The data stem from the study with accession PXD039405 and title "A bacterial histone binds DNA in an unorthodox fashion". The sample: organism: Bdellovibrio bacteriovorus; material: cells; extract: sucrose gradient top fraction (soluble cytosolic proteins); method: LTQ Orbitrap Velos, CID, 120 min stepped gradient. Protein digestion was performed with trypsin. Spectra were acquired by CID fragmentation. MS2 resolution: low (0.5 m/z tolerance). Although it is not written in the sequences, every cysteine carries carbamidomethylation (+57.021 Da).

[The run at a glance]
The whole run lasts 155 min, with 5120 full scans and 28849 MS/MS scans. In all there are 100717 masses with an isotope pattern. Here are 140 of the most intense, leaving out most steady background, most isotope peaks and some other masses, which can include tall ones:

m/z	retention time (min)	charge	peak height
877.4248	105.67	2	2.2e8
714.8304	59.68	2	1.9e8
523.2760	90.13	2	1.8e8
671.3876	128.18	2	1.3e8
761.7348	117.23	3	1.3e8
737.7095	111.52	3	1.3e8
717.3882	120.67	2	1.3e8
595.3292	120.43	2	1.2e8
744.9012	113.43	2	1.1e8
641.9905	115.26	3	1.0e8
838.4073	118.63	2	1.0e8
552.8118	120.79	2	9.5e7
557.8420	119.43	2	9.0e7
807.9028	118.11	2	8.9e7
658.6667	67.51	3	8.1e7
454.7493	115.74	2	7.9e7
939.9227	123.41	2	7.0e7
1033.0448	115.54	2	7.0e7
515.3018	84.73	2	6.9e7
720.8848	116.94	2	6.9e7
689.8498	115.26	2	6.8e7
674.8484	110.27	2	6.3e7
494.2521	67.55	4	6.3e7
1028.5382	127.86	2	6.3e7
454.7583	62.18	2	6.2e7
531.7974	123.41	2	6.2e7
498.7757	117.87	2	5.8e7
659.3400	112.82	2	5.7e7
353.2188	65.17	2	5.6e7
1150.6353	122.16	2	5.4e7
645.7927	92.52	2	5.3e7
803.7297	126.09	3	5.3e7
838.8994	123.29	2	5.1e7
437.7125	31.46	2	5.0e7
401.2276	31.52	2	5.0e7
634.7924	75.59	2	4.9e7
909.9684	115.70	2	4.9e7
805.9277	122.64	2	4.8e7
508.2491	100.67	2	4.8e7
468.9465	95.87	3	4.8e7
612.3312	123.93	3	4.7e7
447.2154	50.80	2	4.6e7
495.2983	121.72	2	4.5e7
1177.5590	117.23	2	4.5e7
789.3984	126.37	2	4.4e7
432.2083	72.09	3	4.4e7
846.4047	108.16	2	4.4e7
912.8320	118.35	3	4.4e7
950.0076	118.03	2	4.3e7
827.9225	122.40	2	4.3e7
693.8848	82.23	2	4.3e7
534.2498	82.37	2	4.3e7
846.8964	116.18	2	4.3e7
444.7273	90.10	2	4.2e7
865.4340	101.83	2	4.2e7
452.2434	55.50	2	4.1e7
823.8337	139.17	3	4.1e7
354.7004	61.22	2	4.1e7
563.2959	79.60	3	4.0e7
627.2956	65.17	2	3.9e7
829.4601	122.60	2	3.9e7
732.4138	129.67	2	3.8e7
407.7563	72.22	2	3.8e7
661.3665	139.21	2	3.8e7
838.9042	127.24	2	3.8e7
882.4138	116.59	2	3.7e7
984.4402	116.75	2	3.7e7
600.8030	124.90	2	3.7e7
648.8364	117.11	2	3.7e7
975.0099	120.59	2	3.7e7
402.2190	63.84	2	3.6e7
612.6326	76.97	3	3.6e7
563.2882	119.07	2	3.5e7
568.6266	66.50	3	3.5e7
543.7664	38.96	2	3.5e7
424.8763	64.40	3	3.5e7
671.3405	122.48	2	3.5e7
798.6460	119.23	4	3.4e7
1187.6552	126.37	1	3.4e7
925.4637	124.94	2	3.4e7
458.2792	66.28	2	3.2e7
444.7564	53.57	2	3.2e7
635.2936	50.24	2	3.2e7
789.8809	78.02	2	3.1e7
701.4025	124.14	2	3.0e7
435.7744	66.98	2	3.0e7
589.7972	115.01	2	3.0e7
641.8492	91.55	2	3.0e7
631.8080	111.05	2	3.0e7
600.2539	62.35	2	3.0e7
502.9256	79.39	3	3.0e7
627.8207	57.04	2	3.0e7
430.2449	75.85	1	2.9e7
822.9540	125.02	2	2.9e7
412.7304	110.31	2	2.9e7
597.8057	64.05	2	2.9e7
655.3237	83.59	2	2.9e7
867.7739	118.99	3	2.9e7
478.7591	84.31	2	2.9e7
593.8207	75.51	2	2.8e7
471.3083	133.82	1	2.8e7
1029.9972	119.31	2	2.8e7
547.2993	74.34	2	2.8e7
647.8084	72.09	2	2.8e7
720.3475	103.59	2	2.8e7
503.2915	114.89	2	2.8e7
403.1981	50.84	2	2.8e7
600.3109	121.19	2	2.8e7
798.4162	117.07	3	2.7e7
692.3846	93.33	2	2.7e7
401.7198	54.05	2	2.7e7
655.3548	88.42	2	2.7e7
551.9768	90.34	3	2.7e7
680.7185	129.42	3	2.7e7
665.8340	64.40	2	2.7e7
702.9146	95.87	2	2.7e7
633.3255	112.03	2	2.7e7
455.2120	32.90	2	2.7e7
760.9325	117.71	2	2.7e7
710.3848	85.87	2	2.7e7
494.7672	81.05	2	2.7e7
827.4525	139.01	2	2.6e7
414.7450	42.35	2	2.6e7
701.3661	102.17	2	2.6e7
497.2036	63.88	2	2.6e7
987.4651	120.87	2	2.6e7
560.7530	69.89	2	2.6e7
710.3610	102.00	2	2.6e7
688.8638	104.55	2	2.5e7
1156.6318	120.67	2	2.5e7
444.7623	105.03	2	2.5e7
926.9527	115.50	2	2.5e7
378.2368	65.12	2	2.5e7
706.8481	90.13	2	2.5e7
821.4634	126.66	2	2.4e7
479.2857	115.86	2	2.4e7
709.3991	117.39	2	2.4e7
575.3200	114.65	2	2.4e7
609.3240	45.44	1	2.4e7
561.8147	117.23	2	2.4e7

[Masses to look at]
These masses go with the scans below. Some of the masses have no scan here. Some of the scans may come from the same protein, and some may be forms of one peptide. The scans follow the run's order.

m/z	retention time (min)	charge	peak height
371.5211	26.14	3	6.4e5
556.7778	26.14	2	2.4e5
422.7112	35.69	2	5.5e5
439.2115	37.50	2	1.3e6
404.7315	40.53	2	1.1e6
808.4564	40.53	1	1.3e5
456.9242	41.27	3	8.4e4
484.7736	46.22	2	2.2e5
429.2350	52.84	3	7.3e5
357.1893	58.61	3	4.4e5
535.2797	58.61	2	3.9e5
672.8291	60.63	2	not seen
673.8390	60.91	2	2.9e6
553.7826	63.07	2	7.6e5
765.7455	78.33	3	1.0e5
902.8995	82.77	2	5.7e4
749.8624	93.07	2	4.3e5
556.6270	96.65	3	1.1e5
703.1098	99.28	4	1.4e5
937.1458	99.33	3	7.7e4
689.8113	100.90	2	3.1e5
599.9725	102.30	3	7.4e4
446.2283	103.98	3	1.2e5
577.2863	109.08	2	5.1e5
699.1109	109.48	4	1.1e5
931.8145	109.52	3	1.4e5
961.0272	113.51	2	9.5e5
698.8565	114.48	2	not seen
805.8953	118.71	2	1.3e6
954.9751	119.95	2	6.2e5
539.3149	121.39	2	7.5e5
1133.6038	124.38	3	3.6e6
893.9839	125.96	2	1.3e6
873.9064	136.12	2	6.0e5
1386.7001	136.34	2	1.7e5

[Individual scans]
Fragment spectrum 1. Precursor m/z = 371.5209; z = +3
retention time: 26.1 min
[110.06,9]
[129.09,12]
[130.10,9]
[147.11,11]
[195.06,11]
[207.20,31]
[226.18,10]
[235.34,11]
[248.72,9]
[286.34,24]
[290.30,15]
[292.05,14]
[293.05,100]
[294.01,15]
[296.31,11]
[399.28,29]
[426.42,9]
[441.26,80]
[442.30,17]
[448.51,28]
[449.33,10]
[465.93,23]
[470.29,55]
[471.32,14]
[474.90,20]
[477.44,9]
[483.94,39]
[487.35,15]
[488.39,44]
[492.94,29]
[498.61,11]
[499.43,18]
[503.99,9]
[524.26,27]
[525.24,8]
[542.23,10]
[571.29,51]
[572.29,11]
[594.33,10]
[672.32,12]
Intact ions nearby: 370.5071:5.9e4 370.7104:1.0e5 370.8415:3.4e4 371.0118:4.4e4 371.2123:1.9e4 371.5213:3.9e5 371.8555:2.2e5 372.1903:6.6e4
Assignments: y1 at 147.11, y3 at 399.28, y4 at 470.29, y5 at 571.29, y5++ at 286.34, y6 at 672.32, y9++ at 488.39, b2 at 195.06, b4 at 441.26, b5 at 542.23, b8++ at 426.42, b9++ at 483.94, y1-H2O at 129.09, b5-H2O at 524.26, b9-H2O++ at 474.90, imm(H) at 110.06, b4 isotope at 442.30, y4 isotope at 471.32, b5-H2O isotope at 525.24, y5 isotope at 572.29
Call: HGFVTTAHDK
Estimated probability: 0.99
Protein: Uncharacterized protein (Bd2680, Q6MJT8)

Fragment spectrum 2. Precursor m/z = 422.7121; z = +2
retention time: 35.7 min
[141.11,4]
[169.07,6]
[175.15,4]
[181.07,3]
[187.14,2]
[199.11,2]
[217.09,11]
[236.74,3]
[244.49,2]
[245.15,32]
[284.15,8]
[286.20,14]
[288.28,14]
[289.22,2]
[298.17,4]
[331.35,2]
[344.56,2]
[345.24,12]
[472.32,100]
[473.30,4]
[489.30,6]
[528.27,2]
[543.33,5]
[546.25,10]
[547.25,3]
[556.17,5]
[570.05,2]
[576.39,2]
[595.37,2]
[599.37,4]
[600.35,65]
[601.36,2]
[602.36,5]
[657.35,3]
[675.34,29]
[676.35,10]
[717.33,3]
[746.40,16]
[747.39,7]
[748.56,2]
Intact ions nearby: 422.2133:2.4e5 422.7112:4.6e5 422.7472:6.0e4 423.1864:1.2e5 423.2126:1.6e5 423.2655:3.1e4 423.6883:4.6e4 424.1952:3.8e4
Assignments: y1 at 175.15, y4 at 472.32, y4++ at 236.74, y5 at 543.33, y6 at 600.35, b2 at 245.15, b3-H2O at 284.15, a2 at 217.09, a4 at 345.24, y4 isotope at 473.30, y6 isotope at 601.36
Call: DEGAPTVR
Estimated probability: 0.70
Protein: Putative UVB-resistance protein (Bd2486, Q6MKB8), if the peptide is right

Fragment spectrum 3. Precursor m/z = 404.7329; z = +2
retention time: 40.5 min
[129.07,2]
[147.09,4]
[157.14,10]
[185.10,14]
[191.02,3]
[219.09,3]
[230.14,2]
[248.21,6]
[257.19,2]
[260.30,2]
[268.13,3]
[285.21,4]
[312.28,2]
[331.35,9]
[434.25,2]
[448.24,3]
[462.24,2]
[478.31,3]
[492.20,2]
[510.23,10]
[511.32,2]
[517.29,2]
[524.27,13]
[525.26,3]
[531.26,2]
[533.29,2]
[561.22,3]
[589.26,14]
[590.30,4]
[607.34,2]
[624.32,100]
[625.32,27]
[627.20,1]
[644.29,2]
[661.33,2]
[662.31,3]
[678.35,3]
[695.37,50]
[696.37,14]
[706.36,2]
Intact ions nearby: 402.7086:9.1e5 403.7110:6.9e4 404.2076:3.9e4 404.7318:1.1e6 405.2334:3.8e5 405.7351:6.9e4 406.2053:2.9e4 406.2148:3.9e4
Assignments: y1 at 147.09, y2 at 248.21, y4 at 510.23, y5 at 624.32, y6 at 695.37, b2 at 185.10, b4 at 462.24, b5 at 561.22, b6 at 662.31, y5-NH3 at 607.34, y6-NH3 at 678.35, b6-H2O at 644.29, a2 at 157.14, y4 isotope at 511.32, y5 isotope at 625.32, y6 isotope at 696.37
Call: IANYVTK
Estimated probability: 0.99
Protein: Putative UVB-resistance protein (Bd2486, Q6MKB8)

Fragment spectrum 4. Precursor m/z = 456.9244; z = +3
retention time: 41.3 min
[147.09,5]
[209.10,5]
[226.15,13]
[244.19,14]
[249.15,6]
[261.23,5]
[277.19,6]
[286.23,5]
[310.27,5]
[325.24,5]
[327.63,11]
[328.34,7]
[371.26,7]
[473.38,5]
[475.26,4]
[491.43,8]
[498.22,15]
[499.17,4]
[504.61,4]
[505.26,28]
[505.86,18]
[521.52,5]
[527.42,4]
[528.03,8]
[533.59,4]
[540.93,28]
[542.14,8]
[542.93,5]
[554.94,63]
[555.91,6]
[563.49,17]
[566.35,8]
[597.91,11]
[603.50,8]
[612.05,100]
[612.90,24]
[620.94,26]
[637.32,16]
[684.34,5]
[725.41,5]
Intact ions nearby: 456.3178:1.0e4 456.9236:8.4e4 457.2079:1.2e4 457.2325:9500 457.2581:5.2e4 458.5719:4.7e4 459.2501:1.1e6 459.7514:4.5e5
Assignments: y1 at 147.09, y2 at 261.23, y4 at 473.38, b2 at 286.23, b4 at 498.22, b5++ at 327.63, b8++ at 505.26, b9++ at 554.94, b10++ at 612.05, y2-NH3 at 244.19, y10-H2O++ at 597.91, b5-NH3 at 637.32, b4 isotope at 499.17
Call: REPDRIEIVNK
Estimated probability: 0.90
Protein: Uncharacterized protein (Bd2680, Q6MJT8)

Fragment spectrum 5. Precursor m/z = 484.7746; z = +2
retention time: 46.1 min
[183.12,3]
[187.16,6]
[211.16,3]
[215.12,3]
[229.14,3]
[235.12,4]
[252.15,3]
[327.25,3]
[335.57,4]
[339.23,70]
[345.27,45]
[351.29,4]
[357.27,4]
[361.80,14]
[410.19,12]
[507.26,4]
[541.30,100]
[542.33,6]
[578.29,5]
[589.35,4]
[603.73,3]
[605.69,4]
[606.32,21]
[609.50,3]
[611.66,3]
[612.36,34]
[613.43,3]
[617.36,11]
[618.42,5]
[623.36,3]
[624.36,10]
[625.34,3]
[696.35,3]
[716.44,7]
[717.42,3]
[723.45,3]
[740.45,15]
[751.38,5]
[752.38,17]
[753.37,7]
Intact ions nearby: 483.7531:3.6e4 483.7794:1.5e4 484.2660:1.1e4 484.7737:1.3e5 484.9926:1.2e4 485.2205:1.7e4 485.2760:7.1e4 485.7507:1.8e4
Assignments: y3 at 345.27, y5 at 541.30, y6 at 612.36, y7 at 740.45, b2 at 229.14, b3 at 357.27, b6 at 624.36, y3-H2O at 327.25, y7-NH3 at 723.45, y7-H2O++ at 361.80, b2-H2O at 211.16, b3-H2O at 339.23, b4-H2O at 410.19, b5-H2O at 507.26, b6-H2O at 606.32, y5 isotope at 542.33, y6 isotope at 613.43, b6 isotope at 625.34
Call: EVQAPVPTK
Estimated probability: 0.99
Protein: Uncharacterized protein (Bd2195, Q6ML27)

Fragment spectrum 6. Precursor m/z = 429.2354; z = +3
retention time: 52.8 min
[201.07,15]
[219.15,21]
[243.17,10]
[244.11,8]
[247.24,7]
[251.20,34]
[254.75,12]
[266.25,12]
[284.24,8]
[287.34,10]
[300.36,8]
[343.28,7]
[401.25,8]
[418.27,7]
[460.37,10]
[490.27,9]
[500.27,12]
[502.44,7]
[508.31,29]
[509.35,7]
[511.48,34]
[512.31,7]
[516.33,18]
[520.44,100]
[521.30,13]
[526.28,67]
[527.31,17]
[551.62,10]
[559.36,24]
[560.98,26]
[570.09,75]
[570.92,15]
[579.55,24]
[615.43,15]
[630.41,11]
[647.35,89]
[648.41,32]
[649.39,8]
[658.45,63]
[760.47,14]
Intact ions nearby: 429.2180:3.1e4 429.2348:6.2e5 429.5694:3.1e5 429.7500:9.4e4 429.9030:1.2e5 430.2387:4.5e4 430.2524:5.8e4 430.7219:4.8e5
Assignments: y2 at 284.24, y4 at 526.28, y8++ at 520.44, y9++ at 570.09, b2 at 247.24, b5 at 647.35, b6 at 760.47, y2-H2O at 266.25, y4-H2O at 508.31, a2 at 219.15, y4 isotope at 527.31, b5 isotope at 648.41
Call: FVREDIELHK
Estimated probability: 0.99
Protein: Uncharacterized protein (Bd2680, Q6MJT8)

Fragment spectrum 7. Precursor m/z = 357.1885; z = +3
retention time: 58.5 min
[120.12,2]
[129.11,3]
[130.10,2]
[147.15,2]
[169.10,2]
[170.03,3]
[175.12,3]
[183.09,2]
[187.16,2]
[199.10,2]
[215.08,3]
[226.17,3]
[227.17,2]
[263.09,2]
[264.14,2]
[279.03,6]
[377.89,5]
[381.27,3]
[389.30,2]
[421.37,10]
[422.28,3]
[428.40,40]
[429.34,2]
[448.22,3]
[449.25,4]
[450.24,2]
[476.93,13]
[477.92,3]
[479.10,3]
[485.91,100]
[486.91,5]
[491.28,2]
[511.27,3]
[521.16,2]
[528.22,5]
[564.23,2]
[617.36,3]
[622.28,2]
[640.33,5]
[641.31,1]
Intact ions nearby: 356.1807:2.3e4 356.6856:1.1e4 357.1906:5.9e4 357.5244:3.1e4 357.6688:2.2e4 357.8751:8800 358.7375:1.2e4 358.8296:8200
Assignments: y1 at 147.15, y5 at 617.36, y6++ at 377.89, y7++ at 428.40, y8++ at 485.91, b2 at 215.08, y1-H2O at 129.11, y8-H2O++ at 476.93, a2 at 187.16
Call: VDTHDLLEK
Estimated probability: 0.99
Protein: Uncharacterized protein (Bd2680, Q6MJT8)

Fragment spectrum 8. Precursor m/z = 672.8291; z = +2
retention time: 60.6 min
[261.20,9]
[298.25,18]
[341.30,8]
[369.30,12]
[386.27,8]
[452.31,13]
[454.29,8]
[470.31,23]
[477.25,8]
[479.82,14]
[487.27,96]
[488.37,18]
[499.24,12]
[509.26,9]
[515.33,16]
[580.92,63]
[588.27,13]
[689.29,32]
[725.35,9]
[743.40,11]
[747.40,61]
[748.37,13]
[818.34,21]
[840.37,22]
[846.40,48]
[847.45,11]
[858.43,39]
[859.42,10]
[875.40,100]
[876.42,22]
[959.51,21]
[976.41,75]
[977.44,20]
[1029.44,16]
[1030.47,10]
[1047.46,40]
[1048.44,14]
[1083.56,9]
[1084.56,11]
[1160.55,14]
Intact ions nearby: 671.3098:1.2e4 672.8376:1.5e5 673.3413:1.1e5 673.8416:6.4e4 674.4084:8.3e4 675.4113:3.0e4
Assignments: y2 at 261.20, y4 at 487.27, y6 at 689.29, y7 at 818.34, y8 at 875.40, y9 at 976.41, y10 at 1047.46, y11 at 1160.55, y11++ at 580.92, b3 at 298.25, b4 at 369.30, b5 at 470.31, b8 at 743.40, b9 at 858.43, b11 at 1084.56, y9-H2O++ at 479.82, y10-H2O at 1029.44, y10-H2O++ at 515.33, b5-H2O at 452.31, b6-H2O at 509.26, b8-H2O at 725.35, b9-H2O at 840.37, a4 at 341.30, y4 isotope at 488.37, b9 isotope at 859.42, y8 isotope at 876.42, y9 isotope at 977.44, y10 isotope at 1048.44
Call: ALLATGESDPENK
Estimated probability: 0.90
Protein: GP-PDE domain-containing protein (Bd2198, Q6ML24)

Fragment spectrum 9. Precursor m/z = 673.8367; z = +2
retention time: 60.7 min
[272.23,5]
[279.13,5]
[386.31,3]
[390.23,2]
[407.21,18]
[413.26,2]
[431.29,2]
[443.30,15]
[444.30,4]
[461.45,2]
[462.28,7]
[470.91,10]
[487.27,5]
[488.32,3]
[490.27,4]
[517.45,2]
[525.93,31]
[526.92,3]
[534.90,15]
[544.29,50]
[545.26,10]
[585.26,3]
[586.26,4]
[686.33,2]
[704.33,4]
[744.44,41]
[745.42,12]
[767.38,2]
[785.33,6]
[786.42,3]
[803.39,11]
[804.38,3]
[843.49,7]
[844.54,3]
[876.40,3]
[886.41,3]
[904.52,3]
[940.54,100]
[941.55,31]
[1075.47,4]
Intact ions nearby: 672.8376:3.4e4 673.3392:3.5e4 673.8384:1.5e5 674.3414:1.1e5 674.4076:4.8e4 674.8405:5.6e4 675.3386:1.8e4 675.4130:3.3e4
Assignments: y2 at 272.23, y3 at 386.31, y4 at 443.30, y5 at 544.29, y7 at 744.44, y8 at 843.49, y9 at 940.54, y9++ at 470.91, y10++ at 534.90, b2 at 279.13, b3 at 407.21, b6 at 704.33, b7 at 803.39, b8 at 904.52, b10 at 1075.47, y10-H2O++ at 525.93, b3-NH3 at 390.23, b4-NH3 at 487.27, b5-H2O at 585.26, b5-NH3 at 586.26, b6-H2O at 686.33, b7-H2O at 785.33, b8-H2O at 886.41, y4 isotope at 444.30, y5 isotope at 545.26, y7 isotope at 745.42, b7 isotope at 804.38, y8 isotope at 844.54, y9 isotope at 941.55
Call: YDQPVTVTGNPR
Estimated probability: 0.99
Protein: Putative UVB-resistance protein (Bd2486, Q6MKB8)

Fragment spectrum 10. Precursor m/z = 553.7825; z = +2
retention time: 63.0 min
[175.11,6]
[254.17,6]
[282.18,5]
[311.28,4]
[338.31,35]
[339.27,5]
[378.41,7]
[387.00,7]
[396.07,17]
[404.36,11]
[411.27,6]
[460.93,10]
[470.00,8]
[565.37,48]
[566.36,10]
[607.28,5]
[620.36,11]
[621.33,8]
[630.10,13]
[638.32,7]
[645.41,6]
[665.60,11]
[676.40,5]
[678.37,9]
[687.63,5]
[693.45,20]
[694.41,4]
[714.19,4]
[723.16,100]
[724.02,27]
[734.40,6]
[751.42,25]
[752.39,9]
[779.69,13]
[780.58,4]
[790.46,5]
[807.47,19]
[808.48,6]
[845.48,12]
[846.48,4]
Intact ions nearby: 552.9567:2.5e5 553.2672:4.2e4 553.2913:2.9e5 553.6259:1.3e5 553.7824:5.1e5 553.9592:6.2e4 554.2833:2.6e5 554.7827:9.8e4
Assignments: y1 at 175.11, y2 at 338.31, y4 at 565.37, y5 at 693.45, y6 at 807.47, y6++ at 404.36, y7++ at 460.93, y5-NH3 at 676.40, y6-NH3 at 790.46, b3-H2O at 282.18, b6-H2O at 638.32, b7-H2O at 751.42, y4 isotope at 566.36, y5 isotope at 694.41, y6 isotope at 808.48
Call: EGINQNLYR
Estimated probability: 0.99
Protein: Uncharacterized protein (Bd2680, Q6MJT8)

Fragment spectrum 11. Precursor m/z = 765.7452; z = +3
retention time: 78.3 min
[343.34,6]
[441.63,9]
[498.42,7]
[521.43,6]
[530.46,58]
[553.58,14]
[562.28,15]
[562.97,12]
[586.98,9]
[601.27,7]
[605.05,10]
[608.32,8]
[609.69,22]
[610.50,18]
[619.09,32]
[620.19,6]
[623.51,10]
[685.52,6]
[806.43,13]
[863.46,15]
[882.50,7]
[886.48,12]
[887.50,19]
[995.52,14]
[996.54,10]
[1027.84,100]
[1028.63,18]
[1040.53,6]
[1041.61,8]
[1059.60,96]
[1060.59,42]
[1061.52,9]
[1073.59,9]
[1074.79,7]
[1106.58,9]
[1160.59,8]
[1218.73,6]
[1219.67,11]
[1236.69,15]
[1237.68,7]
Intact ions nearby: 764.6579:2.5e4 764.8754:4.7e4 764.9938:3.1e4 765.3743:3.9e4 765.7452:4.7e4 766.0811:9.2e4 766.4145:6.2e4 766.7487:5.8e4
Assignments: y8 at 863.46, y10 at 1059.60, y10++ at 530.46, y11++ at 586.98, y17++ at 886.48, y20++ at 1027.84, y20+++ at 685.52, b11++ at 562.28, b12 at 1236.69, b12++ at 619.09, y10-H2O at 1041.61, b11-NH3 at 1106.58, b11-H2O++ at 553.58, b12-H2O at 1218.73, b12-NH3 at 1219.67, y10 isotope at 1060.59, b12 isotope at 1237.68
Call: QLPGKPQSSEAIPVQTVTEGTK
Estimated probability: 0.90
Protein: Uncharacterized protein (Bd2195, Q6ML27)

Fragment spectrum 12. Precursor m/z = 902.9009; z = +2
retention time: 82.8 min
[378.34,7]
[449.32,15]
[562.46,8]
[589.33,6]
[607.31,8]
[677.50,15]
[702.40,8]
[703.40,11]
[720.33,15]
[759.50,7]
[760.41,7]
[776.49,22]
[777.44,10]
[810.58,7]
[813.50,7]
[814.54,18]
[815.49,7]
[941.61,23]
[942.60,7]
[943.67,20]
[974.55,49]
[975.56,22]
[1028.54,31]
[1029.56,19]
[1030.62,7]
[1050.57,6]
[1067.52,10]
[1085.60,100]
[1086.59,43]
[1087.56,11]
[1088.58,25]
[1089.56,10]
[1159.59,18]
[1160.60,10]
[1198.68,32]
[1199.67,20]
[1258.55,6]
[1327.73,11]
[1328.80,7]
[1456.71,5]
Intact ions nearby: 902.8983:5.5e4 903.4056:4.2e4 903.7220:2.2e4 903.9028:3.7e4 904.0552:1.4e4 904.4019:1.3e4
Assignments: y4 at 378.34, y5 at 449.32, y6 at 562.46, y7 at 677.50, y9 at 941.61, y10 at 1028.54, y11 at 1085.60, y12 at 1198.68, y13 at 1327.73, y14 at 1456.71, b5 at 607.31, b6 at 720.33, y11-H2O at 1067.52, b5-H2O at 589.33, b6-H2O at 702.40, b6-NH3 at 703.40, b7-H2O at 759.50, y9 isotope at 942.60, y10 isotope at 1029.56, y11 isotope at 1086.59, y12 isotope at 1199.67, y13 isotope at 1328.80
Call: NSM[Oxidation]EELGSTYDIASGSK
Estimated probability: 0.99
Protein: Uncharacterized protein (Bd2680, Q6MJT8)

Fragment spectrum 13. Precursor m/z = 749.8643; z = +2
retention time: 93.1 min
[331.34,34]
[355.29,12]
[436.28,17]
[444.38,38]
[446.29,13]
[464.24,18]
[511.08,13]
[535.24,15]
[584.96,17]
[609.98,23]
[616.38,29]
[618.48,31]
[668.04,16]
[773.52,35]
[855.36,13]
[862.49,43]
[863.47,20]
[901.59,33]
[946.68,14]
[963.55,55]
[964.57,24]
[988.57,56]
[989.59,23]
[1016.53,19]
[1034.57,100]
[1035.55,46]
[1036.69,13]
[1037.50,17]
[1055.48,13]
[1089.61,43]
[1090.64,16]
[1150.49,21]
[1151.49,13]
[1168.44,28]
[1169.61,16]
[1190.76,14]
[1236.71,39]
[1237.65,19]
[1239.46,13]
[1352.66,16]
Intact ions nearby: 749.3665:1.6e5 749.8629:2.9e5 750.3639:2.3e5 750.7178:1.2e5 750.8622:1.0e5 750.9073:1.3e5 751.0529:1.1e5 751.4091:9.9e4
Assignments: y3 at 331.34, y4 at 444.38, y7 at 773.52, y8 at 901.59, y9 at 988.57, y10 at 1089.61, y11 at 1236.71, b4 at 511.08, b7 at 855.36, b9 at 1055.48, b10 at 1168.44, b11 at 1239.46, b12 at 1352.66, y11-H2O++ at 609.98, b9-H2O at 1037.50, b10-H2O at 1150.49, y9 isotope at 989.59, y10 isotope at 1090.64, b10 isotope at 1169.61, y11 isotope at 1237.65
Call: DM[Oxidation]M[Oxidation]TSQESIIALK
Estimated probability: 0.99
Protein: Putative UVB-resistance protein (Bd2486, Q6MKB8)

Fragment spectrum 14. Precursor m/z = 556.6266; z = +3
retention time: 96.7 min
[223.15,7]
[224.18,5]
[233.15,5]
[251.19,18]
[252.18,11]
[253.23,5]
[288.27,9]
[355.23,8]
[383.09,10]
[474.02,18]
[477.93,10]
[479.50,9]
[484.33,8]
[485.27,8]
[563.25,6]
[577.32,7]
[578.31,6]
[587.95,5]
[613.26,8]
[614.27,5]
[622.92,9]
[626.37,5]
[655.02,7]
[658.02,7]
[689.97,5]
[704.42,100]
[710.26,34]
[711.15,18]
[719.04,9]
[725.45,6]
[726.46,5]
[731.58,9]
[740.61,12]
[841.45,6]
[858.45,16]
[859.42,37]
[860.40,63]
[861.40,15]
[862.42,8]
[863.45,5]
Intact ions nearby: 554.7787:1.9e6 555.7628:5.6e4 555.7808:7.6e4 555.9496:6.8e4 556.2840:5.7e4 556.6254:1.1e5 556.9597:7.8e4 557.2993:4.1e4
Assignments: no assignments
Call: unassigned

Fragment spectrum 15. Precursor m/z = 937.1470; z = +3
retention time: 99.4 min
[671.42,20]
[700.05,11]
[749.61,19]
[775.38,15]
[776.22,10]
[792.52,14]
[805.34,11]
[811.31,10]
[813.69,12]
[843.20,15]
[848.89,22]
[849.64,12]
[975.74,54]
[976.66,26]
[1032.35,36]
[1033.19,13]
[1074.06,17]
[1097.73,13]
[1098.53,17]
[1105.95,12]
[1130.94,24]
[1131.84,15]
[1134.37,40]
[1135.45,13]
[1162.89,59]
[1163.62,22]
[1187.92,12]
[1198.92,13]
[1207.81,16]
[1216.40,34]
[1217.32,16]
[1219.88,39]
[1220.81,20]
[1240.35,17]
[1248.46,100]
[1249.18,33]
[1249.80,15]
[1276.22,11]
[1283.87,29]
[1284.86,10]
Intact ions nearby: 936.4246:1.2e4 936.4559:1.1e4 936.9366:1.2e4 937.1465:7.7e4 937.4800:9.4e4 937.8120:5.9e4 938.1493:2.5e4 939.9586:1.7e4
Assignments: y7 at 671.42, y13++ at 700.05, y14++ at 749.61, y18++ at 975.74, y19++ at 1032.35, y20++ at 1105.95, y21++ at 1134.37, y22++ at 1162.89, y23++ at 1219.88, b23++ at 1198.92, b25++ at 1283.87, y23+++ or y15++ at 813.69, y24++ or b24++ at 1248.46
Call: NSLGNGGM[Oxidation]LSVHEVLIRDDDSAVVAPK
Estimated probability: 0.99
Protein: Putative UVB-resistance protein (Bd2486, Q6MKB8)

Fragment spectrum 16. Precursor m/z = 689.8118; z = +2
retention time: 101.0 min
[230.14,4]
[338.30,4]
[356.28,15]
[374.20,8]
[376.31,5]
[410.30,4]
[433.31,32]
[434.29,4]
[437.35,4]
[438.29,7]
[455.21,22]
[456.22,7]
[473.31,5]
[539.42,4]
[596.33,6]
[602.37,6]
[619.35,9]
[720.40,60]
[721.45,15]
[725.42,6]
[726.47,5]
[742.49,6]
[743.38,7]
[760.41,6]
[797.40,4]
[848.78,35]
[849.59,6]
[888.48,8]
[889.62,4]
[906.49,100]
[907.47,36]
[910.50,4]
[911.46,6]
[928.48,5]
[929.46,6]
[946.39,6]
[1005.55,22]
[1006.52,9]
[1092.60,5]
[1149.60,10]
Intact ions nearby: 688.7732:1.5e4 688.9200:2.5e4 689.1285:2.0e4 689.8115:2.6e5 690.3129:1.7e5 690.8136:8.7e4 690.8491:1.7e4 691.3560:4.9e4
Assignments: y4 at 376.31, y5 at 433.31, y6 at 619.35, y7 at 720.40, y8 at 906.49, y9 at 1005.55, y10 at 1092.60, y11 at 1149.60, b2 at 230.14, b4 at 374.20, b5 at 473.31, b7 at 760.41, b8 at 946.39, y6-NH3 at 602.37, y8-H2O at 888.48, b4-H2O at 356.28, b5-H2O at 455.21, b7-H2O at 742.49, b7-NH3 at 743.38, b8-H2O at 928.48, b8-NH3 at 929.46, y5 isotope at 434.29, y7 isotope at 721.45, y8-H2O isotope at 889.62, y8 isotope at 907.47, y9 isotope at 1006.52
Call: NDGSVWTWGSGGR
Estimated probability: 0.99
Protein: Putative UVB-resistance protein (Bd2486, Q6MKB8)

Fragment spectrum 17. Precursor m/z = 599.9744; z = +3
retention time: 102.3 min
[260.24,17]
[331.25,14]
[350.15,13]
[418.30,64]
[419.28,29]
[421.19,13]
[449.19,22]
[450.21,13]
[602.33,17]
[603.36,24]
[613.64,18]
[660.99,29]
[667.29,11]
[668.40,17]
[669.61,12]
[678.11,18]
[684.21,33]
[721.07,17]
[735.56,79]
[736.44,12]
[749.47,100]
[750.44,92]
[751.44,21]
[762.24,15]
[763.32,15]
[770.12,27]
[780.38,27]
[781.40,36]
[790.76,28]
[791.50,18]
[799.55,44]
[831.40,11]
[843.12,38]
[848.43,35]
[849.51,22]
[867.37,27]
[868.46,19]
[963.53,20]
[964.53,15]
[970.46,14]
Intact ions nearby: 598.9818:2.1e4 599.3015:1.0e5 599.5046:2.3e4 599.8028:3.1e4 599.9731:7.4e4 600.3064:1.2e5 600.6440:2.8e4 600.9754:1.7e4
Assignments: y2 at 260.24, y7 at 831.40, y11++ at 613.64, y12++ at 678.11, y13++ at 735.56, y14++ at 799.55, y15++ at 843.12, b14++ at 770.12, y6-NH3 at 667.29, y6 or b12++ at 684.21
Call: LSQDEVPVVFHDGDLK
Estimated probability: 0.99
Protein: GP-PDE domain-containing protein (Bd2198, Q6ML24)

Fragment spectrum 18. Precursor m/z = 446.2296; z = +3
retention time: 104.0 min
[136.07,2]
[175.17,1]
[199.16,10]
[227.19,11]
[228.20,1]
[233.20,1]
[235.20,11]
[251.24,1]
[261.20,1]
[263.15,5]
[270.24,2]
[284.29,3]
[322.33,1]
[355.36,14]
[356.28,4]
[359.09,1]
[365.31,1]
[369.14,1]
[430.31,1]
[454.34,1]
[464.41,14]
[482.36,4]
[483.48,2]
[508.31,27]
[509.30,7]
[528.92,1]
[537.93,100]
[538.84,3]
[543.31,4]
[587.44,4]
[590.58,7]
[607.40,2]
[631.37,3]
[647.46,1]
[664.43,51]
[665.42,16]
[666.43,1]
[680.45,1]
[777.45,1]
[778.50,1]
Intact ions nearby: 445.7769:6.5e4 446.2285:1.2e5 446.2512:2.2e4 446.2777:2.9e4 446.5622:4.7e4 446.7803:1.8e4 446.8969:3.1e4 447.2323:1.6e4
Assignments: y7++ at 464.41, y8++ at 537.93, y9++ at 587.44, b2 at 263.15, b8++ at 508.31, a2 at 235.20
Call: YVFPEEHLFR
Estimated probability: 0.95
Protein: Putative transporter (Bd0489, Q6MQH8)

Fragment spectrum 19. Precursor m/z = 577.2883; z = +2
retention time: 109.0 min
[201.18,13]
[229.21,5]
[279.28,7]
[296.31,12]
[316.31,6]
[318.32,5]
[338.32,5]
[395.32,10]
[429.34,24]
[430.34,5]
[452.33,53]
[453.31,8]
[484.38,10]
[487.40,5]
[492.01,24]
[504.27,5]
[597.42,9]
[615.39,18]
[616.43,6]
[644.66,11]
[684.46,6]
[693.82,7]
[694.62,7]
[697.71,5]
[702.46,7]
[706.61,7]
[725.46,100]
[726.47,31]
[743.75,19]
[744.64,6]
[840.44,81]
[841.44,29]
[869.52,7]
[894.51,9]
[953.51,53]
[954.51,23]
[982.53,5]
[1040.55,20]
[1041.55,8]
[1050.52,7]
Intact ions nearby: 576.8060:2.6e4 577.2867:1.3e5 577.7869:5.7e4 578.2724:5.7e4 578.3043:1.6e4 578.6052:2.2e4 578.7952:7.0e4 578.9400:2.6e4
Assignments: y2 at 338.32, y6 at 725.46, b4 at 429.34, b6 at 615.39, b6-H2O at 597.42, b4 isotope at 430.34, b6 isotope at 616.43, y6 isotope at 726.47
Call: ANRSSVNSYR
Estimated probability: 0.30
Protein: 2-dehydro-3-deoxyphosphooctonate aldolase (kdsA, Q8F3J4, Leptospira interrogans), if the peptide is right

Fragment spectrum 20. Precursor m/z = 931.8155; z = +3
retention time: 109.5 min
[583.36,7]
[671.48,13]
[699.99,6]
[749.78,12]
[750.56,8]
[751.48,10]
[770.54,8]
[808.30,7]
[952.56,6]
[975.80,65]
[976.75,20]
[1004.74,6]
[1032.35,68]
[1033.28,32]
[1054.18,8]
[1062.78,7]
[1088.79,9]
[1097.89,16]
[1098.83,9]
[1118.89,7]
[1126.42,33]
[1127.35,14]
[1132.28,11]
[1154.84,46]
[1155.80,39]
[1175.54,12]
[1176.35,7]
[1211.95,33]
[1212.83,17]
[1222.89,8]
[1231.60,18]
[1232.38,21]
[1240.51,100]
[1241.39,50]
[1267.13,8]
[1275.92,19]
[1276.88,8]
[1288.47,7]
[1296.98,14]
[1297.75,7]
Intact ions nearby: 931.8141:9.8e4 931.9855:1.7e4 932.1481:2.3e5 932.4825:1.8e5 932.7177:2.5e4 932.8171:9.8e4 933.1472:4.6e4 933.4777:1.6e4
Relative to scan 15, this peptide measures about 15.99 Da lighter. The peaks in common include that scan's y7, y13++, y14++, y18++ and y19++. Shifted by that mass, divided by the ion's charge: that scan's b25++ to 1275.92, y20++ to 1097.89, y21++ to 1126.42, y22++ to 1154.84, y23++ to 1211.95.
Assignments: y7 at 671.48, y13++ at 699.99, y14++ at 749.78, y18++ at 975.80, y19++ at 1032.35, y20++ at 1097.89, y21++ at 1126.42, y21+++ at 751.48, y22++ at 1154.84, y23++ at 1211.95, y23+++ at 808.30, y25++ at 1296.98, b19++ at 1004.74, b25++ at 1275.92, y20-H2O++ at 1088.79, b22-H2O++ at 1132.28, y24++ or b24++ at 1240.51
Call: NSLGNGGMLSVHEVLIRDDDSAVVAPK
Estimated probability: 0.90
Protein: Putative UVB-resistance protein (Bd2486, Q6MKB8)

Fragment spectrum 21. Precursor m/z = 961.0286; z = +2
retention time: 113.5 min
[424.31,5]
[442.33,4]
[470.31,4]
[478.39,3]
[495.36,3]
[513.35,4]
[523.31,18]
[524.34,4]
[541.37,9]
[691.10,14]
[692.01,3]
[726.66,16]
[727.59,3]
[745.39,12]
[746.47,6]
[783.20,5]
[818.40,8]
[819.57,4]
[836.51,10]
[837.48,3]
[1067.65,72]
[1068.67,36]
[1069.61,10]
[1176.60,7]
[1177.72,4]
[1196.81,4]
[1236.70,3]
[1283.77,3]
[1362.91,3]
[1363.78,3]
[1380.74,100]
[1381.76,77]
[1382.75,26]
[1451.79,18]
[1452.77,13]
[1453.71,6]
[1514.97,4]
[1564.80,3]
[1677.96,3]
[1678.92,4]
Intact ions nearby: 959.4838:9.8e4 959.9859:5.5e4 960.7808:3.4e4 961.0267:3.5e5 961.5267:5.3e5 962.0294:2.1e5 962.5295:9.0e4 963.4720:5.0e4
Assignments: y6 at 745.39, y10 at 1067.65, y12 at 1283.77, y13 at 1380.74, y13++ at 691.10, y14 at 1451.79, y14++ at 726.66, y15 at 1564.80, y15++ at 783.20, b5 at 470.31, b6 at 541.37, b13 at 1176.60, b16 at 1514.97, b6-H2O at 523.31, b9-H2O at 836.51, a5 at 442.33, a6 at 513.35, y6 isotope at 746.47, y10 isotope at 1068.67, b13 isotope at 1177.72, y13 isotope at 1381.76, y14 isotope at 1452.77
Call: VGSILAPSEPGPAPLQYPK
Estimated probability: 0.99
Protein: Putative UVB-resistance protein (Bd2486, Q6MKB8)

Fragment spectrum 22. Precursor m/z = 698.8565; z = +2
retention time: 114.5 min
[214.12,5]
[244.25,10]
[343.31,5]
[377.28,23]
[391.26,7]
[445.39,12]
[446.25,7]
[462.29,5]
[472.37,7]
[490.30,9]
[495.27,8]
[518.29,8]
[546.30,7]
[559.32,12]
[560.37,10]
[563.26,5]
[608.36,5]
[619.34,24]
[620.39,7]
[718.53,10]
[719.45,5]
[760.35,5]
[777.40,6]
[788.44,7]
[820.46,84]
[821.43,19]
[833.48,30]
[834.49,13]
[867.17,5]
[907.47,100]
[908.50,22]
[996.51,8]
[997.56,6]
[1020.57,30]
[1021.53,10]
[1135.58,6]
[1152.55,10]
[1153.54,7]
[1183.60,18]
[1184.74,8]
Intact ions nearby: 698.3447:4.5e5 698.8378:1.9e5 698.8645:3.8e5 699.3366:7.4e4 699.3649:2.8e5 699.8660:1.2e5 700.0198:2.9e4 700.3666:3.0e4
Assignments: y4 at 495.27, y5 at 608.36, y7 at 820.46, y8 at 907.47, y9 at 1020.57, y10 at 1183.60, b2 at 214.12, b3 at 377.28, b4 at 490.30, y3-NH3 at 391.26, y8-H2O++ at 445.39, b4-H2O at 472.37, b5-H2O at 559.32, a4 at 462.29, y7 isotope at 821.43, y8 isotope at 908.50, y9 isotope at 1021.53, y10 isotope at 1184.74
Call: VNYLSPDLSNFK
Estimated probability: 0.99
Protein: Uncharacterized protein (Bd2680, Q6MJT8)

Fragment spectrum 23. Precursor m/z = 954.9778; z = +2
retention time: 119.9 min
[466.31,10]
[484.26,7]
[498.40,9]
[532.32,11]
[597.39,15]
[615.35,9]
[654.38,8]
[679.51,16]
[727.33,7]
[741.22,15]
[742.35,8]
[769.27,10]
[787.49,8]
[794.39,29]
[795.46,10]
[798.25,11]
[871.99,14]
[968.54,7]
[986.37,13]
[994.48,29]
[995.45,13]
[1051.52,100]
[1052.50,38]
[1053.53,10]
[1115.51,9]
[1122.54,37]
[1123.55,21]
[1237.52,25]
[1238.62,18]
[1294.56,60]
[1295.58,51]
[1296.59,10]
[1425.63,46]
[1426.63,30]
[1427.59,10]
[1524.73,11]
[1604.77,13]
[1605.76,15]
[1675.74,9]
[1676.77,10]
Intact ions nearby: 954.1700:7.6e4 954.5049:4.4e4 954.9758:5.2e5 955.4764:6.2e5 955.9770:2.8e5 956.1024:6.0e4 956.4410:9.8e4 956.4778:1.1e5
Assignments: y5 at 532.32, y6 at 679.51, y7 at 794.39, y9 at 994.48, y10 at 1051.52, y11 at 1122.54, y12 at 1237.52, y13 at 1294.56, y14 at 1425.63, y15 at 1524.73, y16++ at 798.25, b5 at 484.26, b6 at 615.35, b8 at 787.49, b11 at 986.37, b12 at 1115.51, b16 at 1604.77, b17 at 1675.74, b5-H2O at 466.31, b6-H2O at 597.39, b7-H2O at 654.38, b8-H2O at 769.27, b11-H2O at 968.54, y7 isotope at 795.46, y9 isotope at 995.45, y10 isotope at 1052.50, y11 isotope at 1123.55, y12 isotope at 1238.62, y13 isotope at 1295.58, y14 isotope at 1426.63, b16 isotope at 1605.76, b17 isotope at 1676.77
Call: VTIAVMGDAGAEDFNLASK
Estimated probability: 0.99
Protein: Putative UVB-resistance protein (Bd2486, Q6MKB8)

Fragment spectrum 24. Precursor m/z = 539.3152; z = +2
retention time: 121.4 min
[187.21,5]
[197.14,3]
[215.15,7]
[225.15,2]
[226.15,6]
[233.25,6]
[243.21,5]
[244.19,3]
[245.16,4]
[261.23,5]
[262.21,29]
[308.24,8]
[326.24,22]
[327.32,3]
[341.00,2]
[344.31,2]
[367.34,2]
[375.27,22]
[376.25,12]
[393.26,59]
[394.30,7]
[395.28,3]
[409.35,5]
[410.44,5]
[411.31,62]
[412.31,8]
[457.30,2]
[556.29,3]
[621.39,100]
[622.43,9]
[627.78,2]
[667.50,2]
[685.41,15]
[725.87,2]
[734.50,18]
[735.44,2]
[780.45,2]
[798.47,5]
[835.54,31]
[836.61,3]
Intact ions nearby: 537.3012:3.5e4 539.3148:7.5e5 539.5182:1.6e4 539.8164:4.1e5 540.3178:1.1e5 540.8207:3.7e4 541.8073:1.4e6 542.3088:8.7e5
Assignments: y2 at 262.21, y3 at 375.27, y5 at 621.39, y6 at 734.50, y7 at 835.54, b2 at 243.21, b3 at 344.31, b4 at 457.30, b5 at 556.29, y2-NH3 at 245.16, b2-H2O at 225.15, b2-NH3 at 226.15, b3-H2O at 326.24, b6-H2O at 685.41, b7-H2O at 798.47, a2 at 215.15, y5 isotope at 622.43, y6 isotope at 735.44, y7 isotope at 836.61
Call: ELTLVFLDK
Estimated probability: 0.99
Protein: Endoribonuclease YbeY (ybeY, Q6MMY3)

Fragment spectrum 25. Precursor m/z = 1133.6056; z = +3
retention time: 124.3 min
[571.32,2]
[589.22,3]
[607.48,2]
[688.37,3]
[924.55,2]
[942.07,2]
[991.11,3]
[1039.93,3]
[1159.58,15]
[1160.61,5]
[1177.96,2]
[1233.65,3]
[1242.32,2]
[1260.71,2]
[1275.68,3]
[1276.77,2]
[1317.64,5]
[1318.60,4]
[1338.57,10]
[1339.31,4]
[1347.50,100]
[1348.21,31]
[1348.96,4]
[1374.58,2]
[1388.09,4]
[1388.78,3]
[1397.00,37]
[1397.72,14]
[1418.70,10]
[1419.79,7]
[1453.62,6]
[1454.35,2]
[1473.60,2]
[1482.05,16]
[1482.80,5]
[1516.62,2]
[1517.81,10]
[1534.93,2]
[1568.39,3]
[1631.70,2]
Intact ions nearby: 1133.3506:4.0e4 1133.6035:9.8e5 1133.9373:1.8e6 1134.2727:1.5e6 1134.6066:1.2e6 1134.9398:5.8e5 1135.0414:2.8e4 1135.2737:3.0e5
Assignments: y11 at 1159.58, y12 at 1260.71, y13 at 1317.64, y14 at 1418.70, y15 at 1517.81, y16 at 1631.70, y23++ at 1177.96, y24++ at 1242.32, y26++ at 1347.50, y27++ at 1397.00, y29++ at 1482.05, b19++ at 991.11, b27++ at 1397.72, b7-H2O at 688.37, y26-H2O++ or y26-NH3++ at 1338.57, y11 isotope at 1160.61, y13 isotope at 1318.60, y14 isotope at 1419.79
Call: YTTAGIVPIQVHFSGPVNVTGTPTLELETGATK
Estimated probability: 0.90
Protein: Putative UVB-resistance protein (Bd2486, Q6MKB8)

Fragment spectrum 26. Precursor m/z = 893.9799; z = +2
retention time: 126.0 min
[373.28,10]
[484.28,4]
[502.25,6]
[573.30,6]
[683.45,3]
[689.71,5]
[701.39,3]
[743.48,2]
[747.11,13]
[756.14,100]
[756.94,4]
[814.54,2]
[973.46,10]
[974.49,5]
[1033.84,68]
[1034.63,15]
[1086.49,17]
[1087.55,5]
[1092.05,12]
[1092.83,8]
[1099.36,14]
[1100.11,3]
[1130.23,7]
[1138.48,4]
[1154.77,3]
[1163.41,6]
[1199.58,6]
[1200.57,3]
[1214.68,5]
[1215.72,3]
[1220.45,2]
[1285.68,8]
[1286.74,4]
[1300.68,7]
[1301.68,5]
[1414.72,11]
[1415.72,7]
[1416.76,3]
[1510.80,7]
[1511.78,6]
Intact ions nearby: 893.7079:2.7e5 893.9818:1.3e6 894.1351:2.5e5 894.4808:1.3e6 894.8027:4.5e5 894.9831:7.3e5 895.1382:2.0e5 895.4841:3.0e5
Assignments: y3 at 373.28, y4 at 502.25, y5 at 573.30, y7 at 743.48, y9 at 973.46, y10 at 1086.49, y11 at 1199.58, y12 at 1300.68, y14 at 1510.80, y14++ at 756.14, b6 at 701.39, b7 at 814.54, b11 at 1214.68, b12 at 1285.68, b13 at 1414.72, b14 at 1511.78, y4-H2O at 484.28, y14-H2O++ at 747.11, b6-H2O at 683.45, y9 isotope at 974.49, y10 isotope at 1087.55, y11 isotope at 1200.57, b11 isotope at 1215.72, b12 isotope at 1286.74, y12 isotope at 1301.68, b13 isotope at 1415.72
Call: YIPLTILDDAVAEPEK
Estimated probability: 0.99
Protein: Putative UVB-resistance protein (Bd2486, Q6MKB8)

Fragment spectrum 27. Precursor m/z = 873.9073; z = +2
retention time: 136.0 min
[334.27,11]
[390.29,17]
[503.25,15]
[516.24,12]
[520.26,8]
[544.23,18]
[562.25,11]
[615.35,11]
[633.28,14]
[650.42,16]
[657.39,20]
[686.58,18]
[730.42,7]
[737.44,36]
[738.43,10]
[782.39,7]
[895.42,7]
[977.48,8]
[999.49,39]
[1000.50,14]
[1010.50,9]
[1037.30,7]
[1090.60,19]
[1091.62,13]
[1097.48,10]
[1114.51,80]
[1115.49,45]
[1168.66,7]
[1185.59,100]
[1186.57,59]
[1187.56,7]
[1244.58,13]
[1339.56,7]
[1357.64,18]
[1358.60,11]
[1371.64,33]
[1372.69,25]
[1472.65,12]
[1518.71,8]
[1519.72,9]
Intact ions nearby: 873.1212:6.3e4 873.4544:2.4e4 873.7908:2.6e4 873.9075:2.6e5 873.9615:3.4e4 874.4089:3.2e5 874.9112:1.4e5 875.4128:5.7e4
Assignments: y3 at 390.29, y4 at 503.25, y5 at 650.42, y6 at 737.44, y8 at 999.49, y9 at 1114.51, y10 at 1185.59, y11 at 1371.64, y11++ at 686.58, y12 at 1518.71, b4 at 562.25, b5 at 633.28, b7 at 895.42, b8 at 1010.50, b9 at 1097.48, b10 at 1244.58, b11 at 1357.64, b12 at 1472.65, y10-NH3 at 1168.66, b4-H2O at 544.23, b5-H2O at 615.35, b6-H2O at 730.42, b11-H2O at 1339.56, y6 isotope at 738.43, y8 isotope at 1000.50, y9 isotope at 1115.49, y10 isotope at 1186.57, b11 isotope at 1358.60, y11 isotope at 1372.69, y12 isotope at 1519.72
Call: EVFWADFDSFLDQK
Estimated probability: 0.99
Protein: Uncharacterized protein (Bd2680, Q6MJT8)

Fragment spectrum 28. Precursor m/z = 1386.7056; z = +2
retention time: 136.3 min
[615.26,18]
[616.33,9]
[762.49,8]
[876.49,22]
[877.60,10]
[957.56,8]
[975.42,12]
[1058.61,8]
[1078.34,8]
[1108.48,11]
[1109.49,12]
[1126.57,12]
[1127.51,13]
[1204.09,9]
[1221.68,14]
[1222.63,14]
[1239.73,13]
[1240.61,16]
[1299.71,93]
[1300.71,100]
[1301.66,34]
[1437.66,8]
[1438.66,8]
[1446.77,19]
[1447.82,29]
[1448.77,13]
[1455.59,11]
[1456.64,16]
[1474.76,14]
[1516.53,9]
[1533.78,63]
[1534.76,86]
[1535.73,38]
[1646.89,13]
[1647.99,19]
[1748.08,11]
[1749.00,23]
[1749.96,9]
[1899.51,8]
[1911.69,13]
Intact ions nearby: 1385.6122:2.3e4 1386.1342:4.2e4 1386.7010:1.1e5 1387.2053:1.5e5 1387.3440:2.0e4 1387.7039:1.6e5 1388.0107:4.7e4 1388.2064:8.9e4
Assignments: y6 at 615.26, y7 at 762.49, y8 at 876.49, y9 at 975.42, y12 at 1299.71, y13 at 1446.77, y14 at 1533.78, y15 at 1646.89, y16 at 1748.08, b10 at 1126.57, b11 at 1239.73, y9-H2O at 957.56, b10-H2O at 1108.48, b10-NH3 at 1109.49, b11-H2O at 1221.68, b13-H2O at 1455.59, b13-NH3 at 1456.64, y6 isotope at 616.33, y8 isotope at 877.60
Call: IIGDGENYYTISFPNLVNFPGISNK
Estimated probability: 0.90
Protein: Uncharacterized protein (Bd2680, Q6MJT8)

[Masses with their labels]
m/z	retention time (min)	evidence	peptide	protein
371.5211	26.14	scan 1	HGFVTTAHDK	Uncharacterized protein (Q6MJT8)
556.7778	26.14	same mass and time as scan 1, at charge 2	HGFVTTAHDK	Uncharacterized protein (Q6MJT8)
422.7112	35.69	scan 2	DEGAPTVR (uncertain)	Putative UVB-resistance protein (Q6MKB8), if the peptide is right
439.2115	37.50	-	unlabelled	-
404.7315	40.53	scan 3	IANYVTK	Putative UVB-resistance protein (Q6MKB8)
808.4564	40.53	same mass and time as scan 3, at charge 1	IANYVTK	Putative UVB-resistance protein (Q6MKB8)
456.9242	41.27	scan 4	REPDRIEIVNK	Uncharacterized protein (Q6MJT8)
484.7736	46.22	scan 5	EVQAPVPTK	Uncharacterized protein (Q6ML27)
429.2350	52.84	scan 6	FVREDIELHK	Uncharacterized protein (Q6MJT8)
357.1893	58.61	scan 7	VDTHDLLEK	Uncharacterized protein (Q6MJT8)
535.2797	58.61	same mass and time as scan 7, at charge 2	VDTHDLLEK	Uncharacterized protein (Q6MJT8)
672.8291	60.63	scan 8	ALLATGESDPENK	GP-PDE domain-containing protein (Q6ML24)
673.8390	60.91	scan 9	YDQPVTVTGNPR	Putative UVB-resistance protein (Q6MKB8)
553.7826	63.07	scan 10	EGINQNLYR	Uncharacterized protein (Q6MJT8)
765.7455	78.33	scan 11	QLPGKPQSSEAIPVQTVTEGTK	Uncharacterized protein (Q6ML27)
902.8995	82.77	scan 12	NSM[Oxidation]EELGSTYDIASGSK	Uncharacterized protein (Q6MJT8)
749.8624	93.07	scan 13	DM[Oxidation]M[Oxidation]TSQESIIALK	Putative UVB-resistance protein (Q6MKB8)
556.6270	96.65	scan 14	unlabelled	-
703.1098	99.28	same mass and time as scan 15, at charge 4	NSLGNGGM[Oxidation]LSVHEVLIRDDDSAVVAPK	Putative UVB-resistance protein (Q6MKB8)
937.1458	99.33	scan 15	NSLGNGGM[Oxidation]LSVHEVLIRDDDSAVVAPK	Putative UVB-resistance protein (Q6MKB8)
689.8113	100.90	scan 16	NDGSVWTWGSGGR	Putative UVB-resistance protein (Q6MKB8)
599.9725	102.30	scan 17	LSQDEVPVVFHDGDLK	GP-PDE domain-containing protein (Q6ML24)
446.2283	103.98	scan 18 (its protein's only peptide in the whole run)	YVFPEEHLFR	Putative transporter (Q6MQH8) (rests on one peptide)
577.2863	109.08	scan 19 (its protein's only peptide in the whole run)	ANRSSVNSYR (only a guess)	kdsA, if the peptide is right (rests on one peptide)
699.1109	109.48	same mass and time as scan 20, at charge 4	NSLGNGGMLSVHEVLIRDDDSAVVAPK	Putative UVB-resistance protein (Q6MKB8)
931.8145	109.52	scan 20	NSLGNGGMLSVHEVLIRDDDSAVVAPK	Putative UVB-resistance protein (Q6MKB8)
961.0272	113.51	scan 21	VGSILAPSEPGPAPLQYPK	Putative UVB-resistance protein (Q6MKB8)
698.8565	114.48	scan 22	VNYLSPDLSNFK	Uncharacterized protein (Q6MJT8)
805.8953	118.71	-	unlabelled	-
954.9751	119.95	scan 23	VTIAVMGDAGAEDFNLASK	Putative UVB-resistance protein (Q6MKB8)
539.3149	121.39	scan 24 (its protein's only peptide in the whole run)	ELTLVFLDK	ybeY (rests on one peptide)
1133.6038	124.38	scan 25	YTTAGIVPIQVHFSGPVNVTGTPTLELETGATK	Putative UVB-resistance protein (Q6MKB8)
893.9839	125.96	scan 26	YIPLTILDDAVAEPEK	Putative UVB-resistance protein (Q6MKB8)
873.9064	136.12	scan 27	EVFWADFDSFLDQK	Uncharacterized protein (Q6MJT8)
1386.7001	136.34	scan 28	IIGDGENYYTISFPNLVNFPGISNK	Uncharacterized protein (Q6MJT8)

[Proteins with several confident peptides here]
- Scans 1, 4, 6, 7, 10, 12, 22, 27 and 28: 9 peptides of Uncharacterized protein (Bd2680, Q6MJT8). These scans cover residues 943-956, 983-993, 999-1023, 1274-1292, 1341-1357, 1377-1388 and 1493-1511 of its 1572 residues.
- Scans 3, 9, 13, 15, 16, 20, 21, 23, 25 and 26: 9 peptides of Putative UVB-resistance protein (Bd2486, Q6MKB8). These scans cover residues 33-51, 73-105, 214-225, 236-242, 338-356, 368-383, 392-418 and 681-706 of its 1128 residues. Scan 2 may belong here too.
- Scans 5 and 11: 2 peptides of Uncharacterized protein (Bd2195, Q6ML27). These scans cover residues 93-101 and 106-127 of its 157 residues.
- Scans 8 and 17: 2 peptides of GP-PDE domain-containing protein (Bd2198, Q6ML24). These scans cover residues 72-87 and 180-192 of its 265 residues.